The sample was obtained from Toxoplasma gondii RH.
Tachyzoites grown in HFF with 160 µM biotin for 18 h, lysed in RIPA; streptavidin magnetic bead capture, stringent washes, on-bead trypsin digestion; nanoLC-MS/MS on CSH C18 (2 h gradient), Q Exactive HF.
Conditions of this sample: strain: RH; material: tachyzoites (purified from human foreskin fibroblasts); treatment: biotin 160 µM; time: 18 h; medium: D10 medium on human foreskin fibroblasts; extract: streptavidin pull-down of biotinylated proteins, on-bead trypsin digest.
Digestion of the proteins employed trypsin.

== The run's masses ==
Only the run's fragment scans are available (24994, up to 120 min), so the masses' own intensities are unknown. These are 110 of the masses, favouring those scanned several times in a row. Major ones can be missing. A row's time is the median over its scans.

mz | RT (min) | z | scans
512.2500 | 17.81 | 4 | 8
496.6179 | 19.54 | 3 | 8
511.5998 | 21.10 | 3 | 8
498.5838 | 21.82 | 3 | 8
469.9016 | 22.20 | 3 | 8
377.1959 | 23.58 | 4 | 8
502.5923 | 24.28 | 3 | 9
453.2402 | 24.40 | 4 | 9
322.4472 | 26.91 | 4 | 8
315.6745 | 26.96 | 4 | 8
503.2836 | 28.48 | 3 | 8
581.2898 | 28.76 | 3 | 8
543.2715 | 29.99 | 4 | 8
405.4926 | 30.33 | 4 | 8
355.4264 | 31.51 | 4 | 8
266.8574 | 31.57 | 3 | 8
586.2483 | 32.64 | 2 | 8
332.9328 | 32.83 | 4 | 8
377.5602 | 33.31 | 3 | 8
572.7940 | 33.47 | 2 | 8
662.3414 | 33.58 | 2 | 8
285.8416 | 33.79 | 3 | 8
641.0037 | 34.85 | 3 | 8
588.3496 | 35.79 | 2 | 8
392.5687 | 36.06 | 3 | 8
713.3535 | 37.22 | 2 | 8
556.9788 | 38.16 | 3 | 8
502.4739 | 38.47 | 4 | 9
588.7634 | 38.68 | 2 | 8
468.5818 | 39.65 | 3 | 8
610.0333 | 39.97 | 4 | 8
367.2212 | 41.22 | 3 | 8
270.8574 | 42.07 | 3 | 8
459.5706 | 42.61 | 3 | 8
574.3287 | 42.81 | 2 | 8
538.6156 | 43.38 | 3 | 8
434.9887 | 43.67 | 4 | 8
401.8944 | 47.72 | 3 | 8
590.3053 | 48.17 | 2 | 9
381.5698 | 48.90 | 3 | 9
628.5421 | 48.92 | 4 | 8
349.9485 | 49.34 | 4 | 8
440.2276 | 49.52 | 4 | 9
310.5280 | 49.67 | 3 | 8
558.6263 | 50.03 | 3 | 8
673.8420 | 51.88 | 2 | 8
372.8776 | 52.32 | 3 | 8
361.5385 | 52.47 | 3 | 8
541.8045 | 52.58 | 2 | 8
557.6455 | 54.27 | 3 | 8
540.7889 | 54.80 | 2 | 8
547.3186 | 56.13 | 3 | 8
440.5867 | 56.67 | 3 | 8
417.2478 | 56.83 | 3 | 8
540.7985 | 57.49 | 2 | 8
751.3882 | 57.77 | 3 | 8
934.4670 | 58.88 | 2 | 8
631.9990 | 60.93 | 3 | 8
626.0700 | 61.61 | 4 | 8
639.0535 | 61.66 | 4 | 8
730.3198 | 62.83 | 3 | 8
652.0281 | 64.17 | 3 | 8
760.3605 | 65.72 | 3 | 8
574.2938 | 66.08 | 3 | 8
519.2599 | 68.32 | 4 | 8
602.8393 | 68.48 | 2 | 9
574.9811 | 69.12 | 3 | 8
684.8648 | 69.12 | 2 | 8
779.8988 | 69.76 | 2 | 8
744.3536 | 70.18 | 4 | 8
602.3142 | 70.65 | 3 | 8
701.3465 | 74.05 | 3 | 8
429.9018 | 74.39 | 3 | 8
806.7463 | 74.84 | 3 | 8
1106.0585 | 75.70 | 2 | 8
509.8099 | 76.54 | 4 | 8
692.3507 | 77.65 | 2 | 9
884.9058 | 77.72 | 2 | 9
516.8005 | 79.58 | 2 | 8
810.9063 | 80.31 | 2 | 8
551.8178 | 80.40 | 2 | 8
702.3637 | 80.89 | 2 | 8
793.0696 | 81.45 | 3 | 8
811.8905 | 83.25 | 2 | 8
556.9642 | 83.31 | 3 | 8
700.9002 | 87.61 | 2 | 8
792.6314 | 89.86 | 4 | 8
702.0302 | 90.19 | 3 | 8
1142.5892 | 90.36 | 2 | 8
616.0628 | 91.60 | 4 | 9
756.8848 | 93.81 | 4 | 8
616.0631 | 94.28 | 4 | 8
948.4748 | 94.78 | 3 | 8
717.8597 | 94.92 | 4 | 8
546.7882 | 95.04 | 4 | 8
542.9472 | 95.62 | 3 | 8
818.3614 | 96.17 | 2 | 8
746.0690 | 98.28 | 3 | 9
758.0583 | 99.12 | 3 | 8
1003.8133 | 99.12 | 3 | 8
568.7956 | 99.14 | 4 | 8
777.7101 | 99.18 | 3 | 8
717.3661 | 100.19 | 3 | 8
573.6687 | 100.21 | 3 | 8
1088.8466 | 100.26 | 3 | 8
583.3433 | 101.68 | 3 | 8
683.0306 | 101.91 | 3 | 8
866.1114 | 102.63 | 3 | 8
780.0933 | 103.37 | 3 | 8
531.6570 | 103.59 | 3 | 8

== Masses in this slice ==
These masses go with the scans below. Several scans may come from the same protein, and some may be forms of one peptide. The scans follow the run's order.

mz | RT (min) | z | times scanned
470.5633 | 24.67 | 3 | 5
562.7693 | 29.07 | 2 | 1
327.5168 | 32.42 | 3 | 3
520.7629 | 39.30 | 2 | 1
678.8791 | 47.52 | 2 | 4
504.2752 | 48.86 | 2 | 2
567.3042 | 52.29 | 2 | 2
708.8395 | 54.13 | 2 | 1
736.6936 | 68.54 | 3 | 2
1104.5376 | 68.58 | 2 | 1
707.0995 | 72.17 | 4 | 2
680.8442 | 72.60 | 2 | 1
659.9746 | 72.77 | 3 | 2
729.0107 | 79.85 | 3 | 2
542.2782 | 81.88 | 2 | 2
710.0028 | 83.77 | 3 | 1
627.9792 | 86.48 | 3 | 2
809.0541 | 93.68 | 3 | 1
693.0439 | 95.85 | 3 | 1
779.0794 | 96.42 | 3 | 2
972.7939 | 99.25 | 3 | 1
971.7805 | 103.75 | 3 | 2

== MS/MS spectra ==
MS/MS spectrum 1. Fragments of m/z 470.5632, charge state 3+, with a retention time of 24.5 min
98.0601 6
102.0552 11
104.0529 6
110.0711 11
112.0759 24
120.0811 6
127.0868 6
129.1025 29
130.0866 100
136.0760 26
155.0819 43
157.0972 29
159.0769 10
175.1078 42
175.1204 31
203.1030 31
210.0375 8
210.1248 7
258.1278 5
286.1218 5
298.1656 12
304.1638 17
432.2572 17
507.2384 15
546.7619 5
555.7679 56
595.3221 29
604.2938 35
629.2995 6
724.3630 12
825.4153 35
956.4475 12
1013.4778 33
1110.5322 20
Assignments:
175.1204,y1
304.1638,y2
432.2572,y3
595.3221,y4
298.1656,y4²⁺
724.3630,y5
825.4153,y6
956.4475,y7
1013.4778,y8
507.2384,y8²⁺
1110.5322,y9
555.7679,y9²⁺
604.2938,y10²⁺
203.1030,b2
546.7619,y9-H2O²⁺
175.1078,a2
127.0868,int PG-CO
155.0819,int PG
286.1218,int PGM
102.0552,immonium E
104.0529,immonium M
136.0760,immonium Y
Interpretation: TTPPGMTEYKER (0.99)
Source protein: Rhoptry neck protein RON3 (TGRH88_043710, A0A7J6JZ28)

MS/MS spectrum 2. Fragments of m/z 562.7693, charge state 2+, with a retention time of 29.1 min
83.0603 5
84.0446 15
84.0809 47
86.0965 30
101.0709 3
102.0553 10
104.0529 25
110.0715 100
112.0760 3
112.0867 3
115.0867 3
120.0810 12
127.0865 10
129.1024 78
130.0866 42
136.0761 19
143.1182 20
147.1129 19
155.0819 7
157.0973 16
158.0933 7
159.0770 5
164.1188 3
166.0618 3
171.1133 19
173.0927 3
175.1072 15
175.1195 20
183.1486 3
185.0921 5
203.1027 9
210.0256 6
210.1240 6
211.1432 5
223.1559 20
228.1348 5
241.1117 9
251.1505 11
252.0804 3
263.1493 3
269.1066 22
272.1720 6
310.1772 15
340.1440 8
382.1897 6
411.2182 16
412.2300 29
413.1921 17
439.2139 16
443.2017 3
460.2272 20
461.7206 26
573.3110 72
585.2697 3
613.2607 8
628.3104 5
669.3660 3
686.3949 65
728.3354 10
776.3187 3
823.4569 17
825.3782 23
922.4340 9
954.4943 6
Against scan 1, this peptide measures about 285.14 Da lighter. The peaks in common include that scan's b2. Shifted by that mass: that scan's y3 to 147.1129 (y1 here), y4 to 310.1772 (y2 here), y5 to 439.2139 (y3 here), y8 to 728.3354 (y6 here), y9 to 825.3782 (y7 here).
Assignments:
147.1129,y1
310.1772,y2
439.2139,y3
728.3354,y6
825.3782,y7
413.1921,y7²⁺
922.4340,y8
461.7206,y8²⁺
203.1027,b2
585.2697,b6
129.1024,y1-H2O
130.0866,y1-NH3
185.0921,b2-H2O
175.1072,a2
613.2607,int PPGMTE
84.0446,immonium E-H2O
84.0809,immonium K-NH3
102.0553,immonium E
104.0529,immonium M
136.0761,immonium Y
Interpretation: TTPPGMTEYK (0.99)
Source protein: Rhoptry neck protein RON3 (TGRH88_043710, A0A7J6JZ28)

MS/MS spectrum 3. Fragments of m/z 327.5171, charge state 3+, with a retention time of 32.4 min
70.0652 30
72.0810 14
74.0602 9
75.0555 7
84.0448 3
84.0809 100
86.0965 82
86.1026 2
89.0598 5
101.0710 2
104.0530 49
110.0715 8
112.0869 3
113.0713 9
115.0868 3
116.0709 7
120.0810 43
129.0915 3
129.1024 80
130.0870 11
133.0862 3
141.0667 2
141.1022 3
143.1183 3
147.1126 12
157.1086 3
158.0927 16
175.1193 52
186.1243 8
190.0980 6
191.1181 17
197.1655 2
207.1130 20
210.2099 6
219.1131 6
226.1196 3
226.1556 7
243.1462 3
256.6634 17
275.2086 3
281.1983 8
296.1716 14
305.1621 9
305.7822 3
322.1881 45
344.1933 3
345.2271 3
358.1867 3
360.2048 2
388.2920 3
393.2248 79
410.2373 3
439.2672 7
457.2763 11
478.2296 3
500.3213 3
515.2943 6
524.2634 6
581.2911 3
Assignments:
175.1193,y1
322.1881,y2
393.2248,y3
524.2634,y4
581.2911,y5
186.1243,b2
457.2763,b5
157.1086,y1-H2O
158.0927,y1-NH3
305.1621,y2-NH3
281.1983,b3-H2O
141.1022,b3-H2O²⁺
439.2672,b5-H2O
191.1181,int AF-CO
219.1131,int AF
74.0602,immonium T
84.0809,immonium K-NH3
86.0965,immonium L/I
104.0530,immonium M
112.0869,immonium R-NH3
120.0810,immonium F
Interpretation: GKLTGMAFR (0.99)
Source protein: Glyceraldehyde-3-phosphate dehydrogenase (TGVEG_289690, A0A125YJ41)

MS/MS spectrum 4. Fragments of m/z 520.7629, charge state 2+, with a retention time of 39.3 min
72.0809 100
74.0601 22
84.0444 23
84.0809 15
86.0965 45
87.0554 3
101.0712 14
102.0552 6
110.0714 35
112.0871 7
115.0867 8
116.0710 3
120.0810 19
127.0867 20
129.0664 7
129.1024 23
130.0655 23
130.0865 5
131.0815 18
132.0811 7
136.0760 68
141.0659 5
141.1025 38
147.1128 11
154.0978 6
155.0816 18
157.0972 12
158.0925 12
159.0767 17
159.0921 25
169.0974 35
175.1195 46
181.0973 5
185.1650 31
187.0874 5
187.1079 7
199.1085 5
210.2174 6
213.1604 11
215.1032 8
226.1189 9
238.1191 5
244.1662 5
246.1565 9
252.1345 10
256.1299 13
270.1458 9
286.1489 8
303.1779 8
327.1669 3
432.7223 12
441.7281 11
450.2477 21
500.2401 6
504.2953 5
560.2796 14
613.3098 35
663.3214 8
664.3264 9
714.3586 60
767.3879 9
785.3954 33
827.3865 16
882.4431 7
Assignments:
175.1195,y1
303.1779,y2
450.2477,y3
613.3098,y4
714.3586,y5
785.3954,y6
882.4431,y7
441.7281,y7²⁺
159.0767,b2
256.1299,b3
327.1669,b4
158.0925,y1-NH3
286.1489,y2-NH3
767.3879,y6-H2O
432.7223,y7-H2O²⁺
141.0659,b2-H2O
238.1191,b3-H2O
74.0601,a1
131.0815,a2
226.1189,int GPA
252.1345,int PAT-H2O
270.1458,int PAT
84.0444,immonium Q-NH3
101.0712,immonium Q
112.0871,immonium R-NH3
120.0810,immonium F
136.0760,immonium Y
Interpretation: TGPATYFQR (0.99)
Source protein: V-type proton ATPase subunit C (BN1205_100750, B6K9L7)

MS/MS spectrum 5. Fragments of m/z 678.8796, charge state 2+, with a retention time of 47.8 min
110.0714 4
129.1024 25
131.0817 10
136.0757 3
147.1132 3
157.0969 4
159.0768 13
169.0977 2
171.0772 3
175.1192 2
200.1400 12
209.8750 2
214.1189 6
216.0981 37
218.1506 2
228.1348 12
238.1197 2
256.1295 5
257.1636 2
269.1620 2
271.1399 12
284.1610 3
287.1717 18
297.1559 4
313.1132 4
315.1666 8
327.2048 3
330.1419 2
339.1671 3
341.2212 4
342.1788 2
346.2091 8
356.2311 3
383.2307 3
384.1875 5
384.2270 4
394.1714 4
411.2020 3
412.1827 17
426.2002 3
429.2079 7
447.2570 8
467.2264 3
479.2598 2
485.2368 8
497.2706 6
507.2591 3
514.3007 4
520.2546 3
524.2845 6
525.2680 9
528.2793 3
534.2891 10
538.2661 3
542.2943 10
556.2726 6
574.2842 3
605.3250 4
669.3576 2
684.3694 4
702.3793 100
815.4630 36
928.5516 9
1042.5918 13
Assignments:
147.1132,y1
218.1506,y2
346.2091,y4
447.2570,y5
534.2891,y6
605.3250,y7
702.3793,y8
815.4630,y9
928.5516,y10
1042.5918,y11
159.0768,b2
216.0981,b3
315.1666,b4
429.2079,b5
542.2943,b6
129.1024,y1-H2O
200.1400,y2-H2O
684.3694,y8-H2O
297.1559,b4-H2O
411.2020,b5-H2O
412.1827,b5-NH3
524.2845,b6-H2O
525.2680,b6-NH3
131.0817,a2
287.1717,a4
514.3007,a6
157.0969,int GV
169.0977,int PA
214.1189,int VN
228.1348,int NI
238.1197,int PAS-H2O
256.1295,int PAS
271.1399,int GVN
327.2048,int VNI
341.2212,int NII
342.1788,int AGVN
384.2270,int GVNI
485.2368,int PASTGA
Interpretation: SAGVNIIPASTGAAK (0.99)
Source protein: Glyceraldehyde-3-phosphate dehydrogenase (TGVEG_289690, A0A125YJ41)

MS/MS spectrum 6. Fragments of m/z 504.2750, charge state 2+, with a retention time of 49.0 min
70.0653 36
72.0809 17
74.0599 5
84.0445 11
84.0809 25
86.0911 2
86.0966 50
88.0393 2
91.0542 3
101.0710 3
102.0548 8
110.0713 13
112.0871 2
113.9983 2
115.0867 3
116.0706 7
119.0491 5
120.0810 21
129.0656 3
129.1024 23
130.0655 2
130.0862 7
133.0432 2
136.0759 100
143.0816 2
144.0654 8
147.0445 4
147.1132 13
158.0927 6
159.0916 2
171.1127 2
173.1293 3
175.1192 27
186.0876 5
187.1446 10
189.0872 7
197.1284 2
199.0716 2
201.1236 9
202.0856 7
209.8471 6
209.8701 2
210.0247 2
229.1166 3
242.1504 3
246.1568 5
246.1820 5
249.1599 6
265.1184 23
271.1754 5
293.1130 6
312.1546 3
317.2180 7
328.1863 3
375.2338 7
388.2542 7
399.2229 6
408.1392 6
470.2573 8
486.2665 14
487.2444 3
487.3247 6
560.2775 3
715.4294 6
Assignments:
147.1132,y1
246.1820,y2
317.2180,y3
388.2542,y4
487.3247,y5
715.4294,y7
293.1130,b2
408.1392,b3
129.1024,y1-H2O
130.0862,y1-NH3
265.1184,a2
115.0867,int AA-CO
143.0816,int AA
171.1127,int VA
201.1236,int DI-CO
229.1166,int DI
242.1504,int VAA
328.1863,int DIV
399.2229,int DIVA
72.0809,immonium V
84.0445,immonium E-H2O
84.0809,immonium K-NH3
86.0966,immonium L/I
88.0393,immonium D
102.0548,immonium E
136.0759,immonium Y
Interpretation: YEDIVAAVK (0.99)
Source protein: Glyceraldehyde-3-phosphate dehydrogenase (TGVEG_289690, A0A125YJ41)

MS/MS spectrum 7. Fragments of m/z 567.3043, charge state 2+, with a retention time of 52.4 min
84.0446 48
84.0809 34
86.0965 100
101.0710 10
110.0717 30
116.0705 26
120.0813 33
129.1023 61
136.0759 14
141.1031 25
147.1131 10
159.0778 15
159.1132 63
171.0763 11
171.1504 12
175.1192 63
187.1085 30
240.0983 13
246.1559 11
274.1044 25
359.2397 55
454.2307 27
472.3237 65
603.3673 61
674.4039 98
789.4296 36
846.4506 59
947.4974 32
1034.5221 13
Assignments:
175.1192,y1
246.1559,y2
359.2397,y3
472.3237,y4
603.3673,y5
674.4039,y6
789.4296,y7
846.4506,y8
947.4974,y9
1034.5221,y10
187.1085,b2
159.1132,a2
159.0778,int TG
274.1044,int TGD
86.0965,immonium L/I
Interpretation: VSTGDAMILAR (0.99)
Source protein: Calmodulin (BN1205_076770, A0A0F7V1A1)

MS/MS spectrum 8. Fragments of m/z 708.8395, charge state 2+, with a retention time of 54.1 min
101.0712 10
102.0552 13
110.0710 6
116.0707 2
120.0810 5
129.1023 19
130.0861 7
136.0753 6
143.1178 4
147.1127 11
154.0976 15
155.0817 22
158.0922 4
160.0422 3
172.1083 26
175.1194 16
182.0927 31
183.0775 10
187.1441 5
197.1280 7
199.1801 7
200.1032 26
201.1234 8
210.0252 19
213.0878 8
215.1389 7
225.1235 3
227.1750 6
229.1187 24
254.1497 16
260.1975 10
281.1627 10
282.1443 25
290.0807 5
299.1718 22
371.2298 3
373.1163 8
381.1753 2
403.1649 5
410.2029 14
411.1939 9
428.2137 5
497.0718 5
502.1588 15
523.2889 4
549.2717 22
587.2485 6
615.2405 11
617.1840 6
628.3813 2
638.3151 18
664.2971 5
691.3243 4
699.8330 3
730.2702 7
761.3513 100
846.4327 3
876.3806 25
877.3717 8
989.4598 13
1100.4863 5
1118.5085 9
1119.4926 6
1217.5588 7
Assignments:
147.1127,y1
260.1975,y2
549.2717,y4
664.2971,y5
761.3513,y6
381.1753,y6²⁺
876.3806,y7
989.4598,y8
1118.5085,y9
1217.5588,y10
200.1032,b2
299.1718,b3
428.2137,b4
129.1023,y1-H2O
130.0861,y1-NH3
371.2298,y3-H2O
1100.4863,y9-H2O
182.0927,b2-H2O
183.0775,b2-NH3
281.1627,b3-H2O
282.1443,b3-NH3
410.2029,b4-H2O
523.2889,b5-H2O
638.3151,b6-H2O
101.0712,a1
172.1083,a2
699.8330,p-H2O²⁺
201.1234,int VE-CO
213.0878,int DP
229.1187,int VE
290.0807,int C[Carbamidomethyl]E
373.1163,int PDC[Carbamidomethyl]
403.1649,int C[Carbamidomethyl]EL
502.1588,int PDC[Carbamidomethyl]E
615.2405,int PDC[Carbamidomethyl]EL
102.0552,immonium E
Interpretation: QAVEIDPDC[Carbamidomethyl]ELK (0.99)
Source protein: V-type proton ATPase subunit C (BN1205_100750, B6K9L7)

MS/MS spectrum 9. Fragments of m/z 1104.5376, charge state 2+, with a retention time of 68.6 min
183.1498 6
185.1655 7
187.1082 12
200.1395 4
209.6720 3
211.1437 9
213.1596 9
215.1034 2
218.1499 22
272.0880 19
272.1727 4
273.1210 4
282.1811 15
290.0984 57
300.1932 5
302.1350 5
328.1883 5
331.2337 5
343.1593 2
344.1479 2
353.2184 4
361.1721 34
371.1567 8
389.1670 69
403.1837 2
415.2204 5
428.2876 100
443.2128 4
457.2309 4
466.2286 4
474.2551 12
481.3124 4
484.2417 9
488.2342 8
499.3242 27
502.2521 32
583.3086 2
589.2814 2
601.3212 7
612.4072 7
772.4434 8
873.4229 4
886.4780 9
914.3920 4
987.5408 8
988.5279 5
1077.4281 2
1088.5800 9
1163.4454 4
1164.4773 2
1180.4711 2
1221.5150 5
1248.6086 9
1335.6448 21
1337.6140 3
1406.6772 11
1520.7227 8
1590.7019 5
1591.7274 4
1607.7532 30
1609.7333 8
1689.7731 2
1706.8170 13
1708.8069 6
Assignments:
218.1499,y2
331.2337,y3
428.2876,y4
499.3242,y5
612.4072,y6
772.4434,y7
886.4780,y8
987.5408,y9
1088.5800,y10
1248.6086,y11
1335.6448,y12
1406.6772,y13
1520.7227,y14
1607.7532,y15
1706.8170,y16
290.0984,b3
389.1670,b4
502.2521,b5
601.3212,b6
873.4229,b9
200.1395,y2-H2O
272.0880,b3-H2O
371.1567,b4-H2O
484.2417,b5-H2O
583.3086,b6-H2O
361.1721,a4
474.2551,a5
183.1498,int PL-CO
185.1655,int VI-CO
187.1082,int VS
211.1437,int PL
213.1596,int VI
215.1034,int DV
273.1210,int SNA
282.1811,int LAP
300.1932,int IVS
302.1350,int SDV
328.1883,int DVI
353.2184,int APLA
415.2204,int SDVI
Interpretation: SSDVIVSNASC[Carbamidomethyl]TTNC[Carbamidomethyl]LAPLAK (0.99)
Source protein: Glyceraldehyde-3-phosphate dehydrogenase (TGVEG_289690, A0A125YJ41)

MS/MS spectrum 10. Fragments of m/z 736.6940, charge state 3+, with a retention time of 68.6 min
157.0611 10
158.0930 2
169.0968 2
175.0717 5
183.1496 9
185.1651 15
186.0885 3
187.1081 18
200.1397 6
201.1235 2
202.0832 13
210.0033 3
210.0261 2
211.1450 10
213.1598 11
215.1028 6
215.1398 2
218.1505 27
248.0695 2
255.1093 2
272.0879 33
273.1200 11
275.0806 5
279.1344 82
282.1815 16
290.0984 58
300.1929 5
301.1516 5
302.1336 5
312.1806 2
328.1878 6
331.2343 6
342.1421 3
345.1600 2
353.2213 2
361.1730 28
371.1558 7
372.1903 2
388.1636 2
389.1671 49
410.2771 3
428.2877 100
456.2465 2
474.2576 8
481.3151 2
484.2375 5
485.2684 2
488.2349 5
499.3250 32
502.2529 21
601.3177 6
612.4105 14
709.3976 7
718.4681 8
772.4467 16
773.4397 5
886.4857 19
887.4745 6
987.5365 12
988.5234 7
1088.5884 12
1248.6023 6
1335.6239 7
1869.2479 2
The same neutral mass as scan 9, in a different charge state and at about the same time. Shared peaks include that scan's y4, y5, y6, y7, y8, y9, y10 and y11.
Assignments:
218.1505,y2
331.2343,y3
428.2877,y4
499.3250,y5
612.4105,y6
772.4467,y7
886.4857,y8
987.5365,y9
1088.5884,y10
1248.6023,y11
175.0717,b2
290.0984,b3
389.1671,b4
502.2529,b5
601.3177,b6
200.1397,y2-H2O
201.1235,y2-NH3
410.2771,y4-H2O
485.2684,y9-H2O²⁺
157.0611,b2-H2O
272.0879,b3-H2O
371.1558,b4-H2O
484.2375,b5-H2O
361.1730,a4
474.2576,a5
158.0930,int NA-CO
169.0968,int AP
183.1496,int PL-CO
185.1651,int VI-CO
186.0885,int NA
187.1081,int VS
202.0832,int SN
211.1450,int PL
213.1598,int VI
215.1028,int DV
248.0695,int SC[Carbamidomethyl]
255.1093,int SNA-H2O
273.1200,int SNA
275.0806,int NC[Carbamidomethyl]
282.1815,int LAP
300.1929,int IVS
301.1516,int VSN
302.1336,int SDV
328.1878,int DVI
345.1600,int C[Carbamidomethyl]LA
353.2213,int APLA
372.1903,int VSNA
388.1636,int NC[Carbamidomethyl]L
Interpretation: SSDVIVSNASC[Carbamidomethyl]TTNC[Carbamidomethyl]LAPLAK (0.99)
Source protein: Glyceraldehyde-3-phosphate dehydrogenase (TGVEG_289690, A0A125YJ41)

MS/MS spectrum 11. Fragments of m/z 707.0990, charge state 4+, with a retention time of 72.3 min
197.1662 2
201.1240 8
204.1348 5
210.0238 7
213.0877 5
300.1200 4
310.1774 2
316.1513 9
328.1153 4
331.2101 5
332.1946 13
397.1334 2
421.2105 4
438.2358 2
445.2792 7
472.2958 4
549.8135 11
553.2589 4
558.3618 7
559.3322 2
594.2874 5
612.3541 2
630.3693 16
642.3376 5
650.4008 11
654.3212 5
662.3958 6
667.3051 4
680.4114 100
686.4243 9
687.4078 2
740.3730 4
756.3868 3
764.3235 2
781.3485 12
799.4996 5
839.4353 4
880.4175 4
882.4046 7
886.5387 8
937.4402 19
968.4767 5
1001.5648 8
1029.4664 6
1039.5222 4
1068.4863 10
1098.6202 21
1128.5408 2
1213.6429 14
Assignments:
310.1774,y2
438.2358,y3
553.2589,y4
667.3051,y5
781.3485,y6
880.4175,y7
937.4402,y8
1068.4863,y9
472.2958,b4
559.3322,b5
630.3693,b6
642.3376,b12²⁺
756.3868,b14²⁺
421.2105,y3-NH3
764.3235,y6-NH3
612.3541,b6-H2O
1128.5408,b21-NH3²⁺
Interpretation: KVIMSAPPKDDTPMFVMGVNNDQYK (0.99)
Source protein: Glyceraldehyde-3-phosphate dehydrogenase (TGVEG_289690, A0A125YJ41)

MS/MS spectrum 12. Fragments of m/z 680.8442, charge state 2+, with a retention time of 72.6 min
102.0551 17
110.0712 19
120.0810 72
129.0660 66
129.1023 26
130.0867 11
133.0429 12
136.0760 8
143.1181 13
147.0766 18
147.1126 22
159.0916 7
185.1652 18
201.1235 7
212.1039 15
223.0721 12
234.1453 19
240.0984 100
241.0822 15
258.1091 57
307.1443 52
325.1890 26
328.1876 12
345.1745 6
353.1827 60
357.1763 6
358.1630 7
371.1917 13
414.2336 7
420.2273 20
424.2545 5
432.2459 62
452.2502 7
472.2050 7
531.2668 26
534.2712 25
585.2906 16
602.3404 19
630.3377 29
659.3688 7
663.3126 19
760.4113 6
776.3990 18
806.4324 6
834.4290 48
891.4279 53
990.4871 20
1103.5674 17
Assignments:
147.1126,y1
307.1443,y2
420.2273,y3
534.2712,y4
663.3126,y5
776.3990,y6
891.4279,y7
990.4871,y8
1103.5674,y9
258.1091,b2
371.1917,b3
585.2906,b5
129.1023,y1-H2O
130.0867,y1-NH3
240.0984,b2-H2O
241.0822,b2-NH3
353.1827,b3-H2O
452.2502,b4-H2O
102.0551,a1
328.1876,int LVD
357.1763,int LEN
358.1630,int DLE
472.2050,int DLEN
133.0429,immonium C(cam)
Interpretation: EQLVDLENLC[Carbamidomethyl]K (0.99)
Source protein: Rhoptry protein ROP13 (BN1205_096370, A0A0F7V8G6)
Likely also present: RYPNVFGIGDC[Carbamidomethyl]TNLPTSK/3 at m/z 680.34, with y2 234.1453, y4 432.2459, b4 531.2668, b5 630.3377, y6 659.3688, b7 834.4290

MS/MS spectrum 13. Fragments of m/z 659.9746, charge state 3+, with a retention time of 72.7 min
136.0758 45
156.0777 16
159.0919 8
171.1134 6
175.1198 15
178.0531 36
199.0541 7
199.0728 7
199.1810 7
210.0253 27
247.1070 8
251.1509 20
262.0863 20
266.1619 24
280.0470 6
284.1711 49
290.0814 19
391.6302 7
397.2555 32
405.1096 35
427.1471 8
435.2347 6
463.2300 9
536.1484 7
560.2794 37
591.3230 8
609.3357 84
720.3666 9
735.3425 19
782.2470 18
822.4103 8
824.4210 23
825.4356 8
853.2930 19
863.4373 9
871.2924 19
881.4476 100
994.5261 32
Assignments:
284.1711,y2
397.2555,y3
609.3357,y5
824.4210,y7
881.4476,y8
994.5261,y9
290.0814,b2
405.1096,b3
536.1484,b4
871.2924,b7
266.1619,y2-H2O
591.3230,y5-H2O
720.3666,y6-NH3
863.4373,y8-H2O
782.2470,b6-H2O
853.2930,b7-H2O
262.0863,a2
171.1134,int IG
251.1509,int IH
463.2300,int PDIH
136.0758,immonium Y
Interpretation: C[Carbamidomethyl]EDMYTALIGSQPDIHK (0.99)
Source protein: Rhoptry neck protein RON3 (TGRH88_043710, A0A7J6JZ28)

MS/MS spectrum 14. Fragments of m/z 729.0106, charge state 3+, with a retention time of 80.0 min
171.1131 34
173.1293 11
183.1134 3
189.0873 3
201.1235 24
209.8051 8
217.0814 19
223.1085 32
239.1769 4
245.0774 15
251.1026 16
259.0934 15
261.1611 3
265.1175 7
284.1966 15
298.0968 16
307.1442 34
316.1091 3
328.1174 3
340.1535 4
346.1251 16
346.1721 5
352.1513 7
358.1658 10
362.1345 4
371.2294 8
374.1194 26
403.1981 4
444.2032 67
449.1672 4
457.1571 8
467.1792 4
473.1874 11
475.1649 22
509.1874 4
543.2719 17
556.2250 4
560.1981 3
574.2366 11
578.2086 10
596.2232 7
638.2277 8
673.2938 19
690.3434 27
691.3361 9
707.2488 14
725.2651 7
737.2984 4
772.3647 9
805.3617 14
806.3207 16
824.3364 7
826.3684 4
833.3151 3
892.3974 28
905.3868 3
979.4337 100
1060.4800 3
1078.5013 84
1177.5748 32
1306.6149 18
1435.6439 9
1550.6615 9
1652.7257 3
Assignments:
307.1442,y2
444.2032,y3
543.2719,y4
690.3434,y5
805.3617,y6
892.3974,y7
979.4337,y8
1078.5013,y9
1177.5748,y10
1306.6149,y11
1435.6439,y12
826.3684,y14²⁺
171.1131,b2
284.1966,b3
371.2294,b4
1060.4800,y9-H2O
173.1293,int IS-CO
183.1134,int IS-H2O
189.0873,int TD-CO
201.1235,int IS
217.0814,int TD
223.1085,int SY-CO
245.0774,int DE
251.1026,int SY
259.0934,int EE
265.1175,int YT
298.0968,int HC[Carbamidomethyl]
328.1174,int TDE-H2O
346.1251,int TDE
352.1513,int SYT
374.1194,int DEE
467.1792,int SYTD
473.1874,int DEEV
475.1649,int TDEE
509.1874,int YTDE
Interpretation: GIISYTDEEVVSSDFVHC[Carbamidomethyl]K (0.99)
Source protein: Glyceraldehyde-3-phosphate dehydrogenase (TGVEG_289690, A0A125YJ41)

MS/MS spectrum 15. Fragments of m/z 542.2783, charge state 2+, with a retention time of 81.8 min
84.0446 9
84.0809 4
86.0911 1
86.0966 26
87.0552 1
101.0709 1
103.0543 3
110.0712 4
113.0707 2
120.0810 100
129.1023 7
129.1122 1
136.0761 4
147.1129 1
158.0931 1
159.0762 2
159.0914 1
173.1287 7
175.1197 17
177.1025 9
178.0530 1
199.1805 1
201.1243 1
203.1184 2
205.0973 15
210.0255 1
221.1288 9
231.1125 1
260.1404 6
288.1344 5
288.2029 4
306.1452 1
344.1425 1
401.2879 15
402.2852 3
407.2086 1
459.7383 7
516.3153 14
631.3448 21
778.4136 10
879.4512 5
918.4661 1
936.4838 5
Assignments:
175.1197,y1
288.2029,y2
401.2879,y3
516.3153,y4
631.3448,y5
778.4136,y6
879.4512,y7
936.4838,y8
205.0973,b2
306.1452,b3
158.0931,y1-NH3
918.4661,y8-H2O
459.7383,y8-H2O²⁺
288.1344,b3-H2O
177.1025,a2
159.0762,int GT
86.0966,immonium L/I
120.0810,immonium F
129.1122,immonium R
Interpretation: FGTFDDLIR (0.99)
Source protein: V-type proton ATPase subunit C (BN1205_100750, B6K9L7)

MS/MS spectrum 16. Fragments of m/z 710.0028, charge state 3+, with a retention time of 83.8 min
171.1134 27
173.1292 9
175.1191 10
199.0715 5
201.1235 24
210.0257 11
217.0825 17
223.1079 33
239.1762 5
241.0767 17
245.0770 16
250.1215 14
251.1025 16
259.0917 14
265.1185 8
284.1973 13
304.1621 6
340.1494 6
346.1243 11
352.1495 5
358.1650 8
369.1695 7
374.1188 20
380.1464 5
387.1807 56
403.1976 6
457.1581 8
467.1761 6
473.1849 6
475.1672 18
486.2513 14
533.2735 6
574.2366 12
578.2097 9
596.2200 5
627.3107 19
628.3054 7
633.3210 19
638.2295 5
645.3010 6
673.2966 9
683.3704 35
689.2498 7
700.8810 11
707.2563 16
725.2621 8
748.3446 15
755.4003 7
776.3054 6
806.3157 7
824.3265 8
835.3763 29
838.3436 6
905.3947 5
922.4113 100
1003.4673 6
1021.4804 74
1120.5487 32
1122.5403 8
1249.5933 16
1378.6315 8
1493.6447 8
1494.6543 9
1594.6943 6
Relative to scan 14, the neutral mass is about 57.02 Da lighter. Shared peaks include scan 14's b2 and b3. Shifted by that mass: that scan's y2 to 250.1215, y3 to 387.1807, y4 to 486.2513, y5 to 633.3210, y6 to 748.3446.
Assignments:
250.1215,y2
387.1807,y3
486.2513,y4
633.3210,y5
748.3446,y6
835.3763,y7
922.4113,y8
1021.4804,y9
1120.5487,y10
1249.5933,y11
1378.6315,y12
1493.6447,y13
1594.6943,y14
171.1134,b2
284.1973,b3
369.1695,y3-H2O
905.3947,y8-NH3
1003.4673,y9-H2O
173.1292,int IS-CO
199.0715,int TD-H2O
201.1235,int IS
217.0825,int TD
223.1079,int SY-CO
241.0767,int HC
245.0770,int DE
251.1025,int SY
259.0917,int EE
265.1185,int YT
346.1243,int TDE
352.1495,int SYT
374.1188,int DEE
380.1464,int YTD
467.1761,int SYTD
473.1849,int DEEV
475.1672,int TDEE
1494.6543,y13+i
Interpretation: GIISYTDEEVVSSDFVHCK (0.99)
Source protein: Glyceraldehyde-3-phosphate dehydrogenase (TGVEG_289690, A0A125YJ41)

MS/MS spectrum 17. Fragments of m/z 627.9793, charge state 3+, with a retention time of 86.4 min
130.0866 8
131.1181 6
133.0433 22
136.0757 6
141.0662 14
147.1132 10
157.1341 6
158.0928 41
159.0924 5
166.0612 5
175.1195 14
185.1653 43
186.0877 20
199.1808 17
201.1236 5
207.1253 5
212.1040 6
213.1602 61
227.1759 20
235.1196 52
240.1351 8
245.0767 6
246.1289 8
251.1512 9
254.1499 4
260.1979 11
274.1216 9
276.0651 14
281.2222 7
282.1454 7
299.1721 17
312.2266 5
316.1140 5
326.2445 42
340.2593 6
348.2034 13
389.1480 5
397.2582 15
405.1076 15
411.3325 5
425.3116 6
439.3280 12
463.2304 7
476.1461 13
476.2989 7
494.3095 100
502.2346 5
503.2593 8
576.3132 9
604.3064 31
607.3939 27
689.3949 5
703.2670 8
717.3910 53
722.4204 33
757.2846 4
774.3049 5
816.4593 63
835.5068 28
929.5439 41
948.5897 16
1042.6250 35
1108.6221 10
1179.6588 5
Assignments:
147.1132,y1
260.1979,y2
397.2582,y3
494.3095,y4
607.3939,y5
722.4204,y6
835.5068,y7
948.5897,y8
1108.6221,y9
1179.6588,y10
186.0877,b2
299.1721,b3
703.2670,b6
774.3049,b7
130.0866,y1-NH3
476.2989,y4-H2O
282.1454,b3-NH3
757.2846,b7-NH3
158.0928,a2
316.1140,int DEA
348.2034,int IPH
389.1480,int LC[Carbamidomethyl]D
405.1076,int C[Carbamidomethyl]DE
463.2304,int DIPH
476.1461,int C[Carbamidomethyl]DEA
502.2346,int C[Carbamidomethyl]LLD
133.0433,immonium C(cam)
Interpretation: NALC[Carbamidomethyl]DEAC[Carbamidomethyl]LLDIPHLK (0.99)
Source protein: V-type proton ATPase subunit C (BN1205_100750, B6K9L7)

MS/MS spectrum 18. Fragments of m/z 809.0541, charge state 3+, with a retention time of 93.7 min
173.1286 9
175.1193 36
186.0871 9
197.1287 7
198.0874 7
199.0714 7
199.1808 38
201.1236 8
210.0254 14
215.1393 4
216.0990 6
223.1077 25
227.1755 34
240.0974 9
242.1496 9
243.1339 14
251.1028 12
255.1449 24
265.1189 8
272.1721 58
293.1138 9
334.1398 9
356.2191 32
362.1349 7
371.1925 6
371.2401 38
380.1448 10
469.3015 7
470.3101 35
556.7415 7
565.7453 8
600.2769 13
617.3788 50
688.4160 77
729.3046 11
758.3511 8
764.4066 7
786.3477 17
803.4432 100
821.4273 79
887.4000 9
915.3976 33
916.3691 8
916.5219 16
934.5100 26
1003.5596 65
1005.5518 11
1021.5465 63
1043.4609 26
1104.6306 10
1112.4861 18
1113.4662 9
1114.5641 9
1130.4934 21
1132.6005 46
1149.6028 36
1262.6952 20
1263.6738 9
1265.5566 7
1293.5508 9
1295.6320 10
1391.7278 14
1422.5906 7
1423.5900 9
Assignments:
175.1193,y1
272.1721,y2
371.2401,y3
470.3101,y4
617.3788,y5
688.4160,y6
803.4432,y7
916.5219,y8
1003.5596,y9
1132.6005,y10
186.0871,b2
600.2769,b5
786.3477,b6
915.3976,b7
1043.4609,b8
1130.4934,b9
565.7453,b9²⁺
1293.5508,b10
1422.5906,b11
255.1449,y2-NH3
1112.4861,b9-H2O
1113.4662,b9-NH3
556.7415,b9-H2O²⁺
887.4000,a7
1265.5566,a10
173.1286,int SL-CO
197.1287,int VP
198.0874,int QS-H2O
201.1236,int SL
216.0990,int QS
223.1077,int SY-CO
251.1028,int SY
265.1189,int YE-CO
293.1138,int YE
334.1398,int DAF
362.1349,int SYE-H2O
380.1448,int SYE
1423.5900,b11+i
Interpretation: GQEREWEQSYESLDAFVVPR (0.99)
Source protein: V-type proton ATPase subunit C (BN1205_100750, B6K9L7)

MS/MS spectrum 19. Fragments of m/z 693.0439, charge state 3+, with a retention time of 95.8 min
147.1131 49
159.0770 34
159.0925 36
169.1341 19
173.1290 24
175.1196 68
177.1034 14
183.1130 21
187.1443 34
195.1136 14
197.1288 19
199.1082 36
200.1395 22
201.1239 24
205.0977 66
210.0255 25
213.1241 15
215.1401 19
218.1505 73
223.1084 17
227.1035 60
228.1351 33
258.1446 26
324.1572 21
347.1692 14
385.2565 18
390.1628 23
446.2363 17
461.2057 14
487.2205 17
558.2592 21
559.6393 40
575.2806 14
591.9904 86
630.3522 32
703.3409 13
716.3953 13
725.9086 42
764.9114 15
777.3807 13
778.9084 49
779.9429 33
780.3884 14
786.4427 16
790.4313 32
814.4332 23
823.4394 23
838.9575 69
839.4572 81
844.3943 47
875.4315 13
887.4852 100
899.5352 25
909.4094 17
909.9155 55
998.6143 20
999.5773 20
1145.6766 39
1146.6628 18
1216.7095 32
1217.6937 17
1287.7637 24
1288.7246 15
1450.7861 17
Assignments:
147.1131,y1
218.1505,y2
630.3522,y6
786.4427,y7
899.5352,y8
998.6143,y9
1145.6766,y10
1216.7095,y11
725.9086,y13²⁺
790.4313,y14²⁺
838.9575,y15²⁺
887.4852,y16²⁺
591.9904,y16³⁺
205.0977,b2
200.1395,y2-H2O
201.1239,y2-NH3
258.1446,y5-H2O²⁺
177.1034,a2
324.1572,int PPE
461.2057,int PEYA
487.2205,int PPEY
558.2592,int PPEYA
839.4572,y15²⁺+i
Interpretation: FGVPPEYAAFVLRPVSEAK (0.99)
Source protein: V-type proton ATPase subunit C (BN1205_100750, B6K9L7)

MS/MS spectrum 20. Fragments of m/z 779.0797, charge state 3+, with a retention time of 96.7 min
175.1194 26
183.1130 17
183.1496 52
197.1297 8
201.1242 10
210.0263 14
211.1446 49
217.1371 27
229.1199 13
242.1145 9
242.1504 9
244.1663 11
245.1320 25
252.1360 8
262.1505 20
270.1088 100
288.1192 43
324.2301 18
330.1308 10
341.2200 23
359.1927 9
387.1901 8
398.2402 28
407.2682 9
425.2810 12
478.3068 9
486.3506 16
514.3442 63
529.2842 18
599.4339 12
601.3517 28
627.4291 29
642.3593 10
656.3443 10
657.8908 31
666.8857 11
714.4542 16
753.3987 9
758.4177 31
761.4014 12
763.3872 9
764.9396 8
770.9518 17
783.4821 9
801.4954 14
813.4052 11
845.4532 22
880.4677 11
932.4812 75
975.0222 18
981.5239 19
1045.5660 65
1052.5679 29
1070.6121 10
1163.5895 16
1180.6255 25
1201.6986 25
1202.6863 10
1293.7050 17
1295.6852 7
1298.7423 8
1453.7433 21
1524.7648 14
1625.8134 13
Assignments:
244.1663,y2
341.2200,y3
398.2402,y4
529.2842,y5
642.3593,y6
880.4677,y8
981.5239,y9
1052.5679,y10
1180.6255,y11
1293.7050,y12
1453.7433,y13
1524.7648,y14
1625.8134,y15
813.4052,y15²⁺
975.0222,y18²⁺
288.1192,b3
387.1901,b4
1163.5895,y11-NH3
270.1088,b3-H2O
359.1927,a4
252.1360,int GPP
324.2301,int PLL
656.3443,int PLLTAC[Carbamidomethyl]
Interpretation: GTEVPLLTAC[Carbamidomethyl]IQATTHIMGPPK (0.99)
Source protein: Rhoptry neck protein RON3 (TGRH88_043710, A0A7J6JZ28)

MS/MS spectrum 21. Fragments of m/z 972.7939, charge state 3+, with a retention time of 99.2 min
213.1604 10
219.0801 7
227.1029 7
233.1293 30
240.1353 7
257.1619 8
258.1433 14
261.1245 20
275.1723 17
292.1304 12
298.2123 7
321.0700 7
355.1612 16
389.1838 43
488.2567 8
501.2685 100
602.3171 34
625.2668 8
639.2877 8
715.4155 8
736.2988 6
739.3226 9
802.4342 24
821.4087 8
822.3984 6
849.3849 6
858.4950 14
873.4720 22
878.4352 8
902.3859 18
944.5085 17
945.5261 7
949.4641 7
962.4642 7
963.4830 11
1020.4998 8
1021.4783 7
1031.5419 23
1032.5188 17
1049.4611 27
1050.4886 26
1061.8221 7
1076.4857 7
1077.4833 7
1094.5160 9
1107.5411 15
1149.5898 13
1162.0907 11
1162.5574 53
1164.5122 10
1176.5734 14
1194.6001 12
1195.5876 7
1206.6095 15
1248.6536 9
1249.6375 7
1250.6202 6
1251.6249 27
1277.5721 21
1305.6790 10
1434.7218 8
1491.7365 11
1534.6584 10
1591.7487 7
Assignments:
275.1723,y2
501.2685,y4
602.3171,y5
802.4342,y7
873.4720,y8
944.5085,y9
1031.5419,y10
1194.6001,y11
1251.6249,y12
739.3226,b6
902.3859,b7
1049.4611,b8
1277.5721,b10
639.2877,b10²⁺
257.1619,y2-H2O
258.1433,y2-NH3
1434.7218,y14-NH3
1491.7365,y15-NH3
1534.6584,b13-H2O
227.1029,int PE
355.1612,int PEQ
389.1838,int MGSL
Interpretation: IDC[Carbamidomethyl]VHNYFIDMGSLGYSAASITPEQK (0.99)
Source protein: Rhoptry neck protein RON3 (TGRH88_043710, A0A7J6JZ28)

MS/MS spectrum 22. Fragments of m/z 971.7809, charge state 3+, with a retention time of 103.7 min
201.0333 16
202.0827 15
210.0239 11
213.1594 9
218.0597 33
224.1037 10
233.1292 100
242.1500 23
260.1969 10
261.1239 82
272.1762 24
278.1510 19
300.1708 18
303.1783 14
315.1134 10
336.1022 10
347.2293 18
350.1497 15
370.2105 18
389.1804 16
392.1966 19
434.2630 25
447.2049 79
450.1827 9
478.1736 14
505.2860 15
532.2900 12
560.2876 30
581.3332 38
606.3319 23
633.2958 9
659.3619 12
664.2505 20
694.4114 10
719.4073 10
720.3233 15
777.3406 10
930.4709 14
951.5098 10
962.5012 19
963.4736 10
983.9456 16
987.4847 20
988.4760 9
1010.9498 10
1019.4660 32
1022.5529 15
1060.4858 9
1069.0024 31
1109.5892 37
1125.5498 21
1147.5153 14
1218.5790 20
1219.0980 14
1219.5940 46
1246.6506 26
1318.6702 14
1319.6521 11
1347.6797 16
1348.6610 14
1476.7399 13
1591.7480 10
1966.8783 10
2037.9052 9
Assignments:
260.1969,y2
347.2293,y3
434.2630,y4
581.3332,y5
694.4114,y6
951.5098,y8
1022.5529,y9
1109.5892,y10
1246.6506,y11
1347.6797,y12
1476.7399,y13
1591.7480,y14
1966.8783,y17
983.9456,y17²⁺
2037.9052,y18
1019.4660,y18²⁺
1069.0024,y19²⁺
1125.5498,y20²⁺
1218.5790,y21²⁺
1348.6610,y23²⁺
218.0597,b2
315.1134,b3
478.1736,b4
664.2505,b5
777.3406,b6
1010.9498,y18-NH3²⁺
1060.4858,y19-NH3²⁺
450.1827,a4
447.2049,int PYW
560.2876,int PYWI
Interpretation: GC[Carbamidomethyl]PYWIVAC[Carbamidomethyl]NTDETHSAEQIFSSLK (0.99)
Source protein: V-type proton ATPase subunit C (BN1205_100750, B6K9L7)
Likely also present: LQQLASTLTENVNNAVEQNELTLNMK/3 at m/z 972.50, with b2 242.1500, y2 278.1510, b3 370.2105, y3 392.1966, y5 606.3319, y8 962.5012, y10 1219.5940, y11 1318.6702

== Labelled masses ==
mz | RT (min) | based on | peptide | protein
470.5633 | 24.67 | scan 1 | TTPPGMTEYKER | Rhoptry neck protein RON3 (A0A7J6JZ28)
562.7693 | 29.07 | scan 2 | TTPPGMTEYK | Rhoptry neck protein RON3 (A0A7J6JZ28)
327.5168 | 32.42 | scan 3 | GKLTGMAFR | Glyceraldehyde-3-phosphate dehydrogenase (A0A125YJ41)
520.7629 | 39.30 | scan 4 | TGPATYFQR | V-type proton ATPase subunit C (B6K9L7)
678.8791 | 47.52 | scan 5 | SAGVNIIPASTGAAK | Glyceraldehyde-3-phosphate dehydrogenase (A0A125YJ41)
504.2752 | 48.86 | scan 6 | YEDIVAAVK | Glyceraldehyde-3-phosphate dehydrogenase (A0A125YJ41)
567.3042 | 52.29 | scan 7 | VSTGDAMILAR | Calmodulin (A0A0F7V1A1)
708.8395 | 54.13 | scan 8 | QAVEIDPDC[Carbamidomethyl]ELK | V-type proton ATPase subunit C (B6K9L7)
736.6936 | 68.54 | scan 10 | SSDVIVSNASC[Carbamidomethyl]TTNC[Carbamidomethyl]LAPLAK | Glyceraldehyde-3-phosphate dehydrogenase (A0A125YJ41)
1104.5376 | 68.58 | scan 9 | SSDVIVSNASC[Carbamidomethyl]TTNC[Carbamidomethyl]LAPLAK | Glyceraldehyde-3-phosphate dehydrogenase (A0A125YJ41)
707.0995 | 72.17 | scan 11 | KVIMSAPPKDDTPMFVMGVNNDQYK | Glyceraldehyde-3-phosphate dehydrogenase (A0A125YJ41)
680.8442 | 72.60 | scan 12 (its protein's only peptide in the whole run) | EQLVDLENLC[Carbamidomethyl]K | Rhoptry protein ROP13 (A0A0F7V8G6) (rests on one peptide)
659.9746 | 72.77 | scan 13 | C[Carbamidomethyl]EDMYTALIGSQPDIHK | Rhoptry neck protein RON3 (A0A7J6JZ28)
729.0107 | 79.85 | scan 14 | GIISYTDEEVVSSDFVHC[Carbamidomethyl]K | Glyceraldehyde-3-phosphate dehydrogenase (A0A125YJ41)
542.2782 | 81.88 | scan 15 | FGTFDDLIR | V-type proton ATPase subunit C (B6K9L7)
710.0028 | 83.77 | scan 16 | GIISYTDEEVVSSDFVHCK | Glyceraldehyde-3-phosphate dehydrogenase (A0A125YJ41)
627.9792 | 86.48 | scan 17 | NALC[Carbamidomethyl]DEAC[Carbamidomethyl]LLDIPHLK | V-type proton ATPase subunit C (B6K9L7)
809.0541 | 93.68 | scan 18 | GQEREWEQSYESLDAFVVPR | V-type proton ATPase subunit C (B6K9L7)
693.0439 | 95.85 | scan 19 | FGVPPEYAAFVLRPVSEAK | V-type proton ATPase subunit C (B6K9L7)
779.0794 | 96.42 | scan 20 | GTEVPLLTAC[Carbamidomethyl]IQATTHIMGPPK | Rhoptry neck protein RON3 (A0A7J6JZ28)
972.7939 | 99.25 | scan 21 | IDC[Carbamidomethyl]VHNYFIDMGSLGYSAASITPEQK | Rhoptry neck protein RON3 (A0A7J6JZ28)
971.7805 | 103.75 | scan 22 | GC[Carbamidomethyl]PYWIVAC[Carbamidomethyl]NTDETHSAEQIFSSLK | V-type proton ATPase subunit C (B6K9L7)

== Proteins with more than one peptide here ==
- Scans 1, 2, 13, 20 and 21: 5 peptides of Rhoptry neck protein RON3 (TGRH88_043710, A0A7J6JZ28). These scans cover residues 1595-1616, 1756-1781, 1796-1812 and 1936-1947 of its 1958 residues.
- Scans 3, 5, 6, 9, 10, 11, 14 and 16: 6 peptides of Glyceraldehyde-3-phosphate dehydrogenase (TGVEG_289690, A0A125YJ41). These scans cover residues 266-311, 352-366, 377-385, 406-414 and 424-442 of its 489 residues.
- Scans 4, 8, 15, 17, 18, 19 and 22: 7 peptides of V-type proton ATPase subunit C (BN1205_100750, B6K9L7). These scans cover residues 11-35, 43-67, 89-100, 171-179, 211-230 and 332-350 of its 404 residues.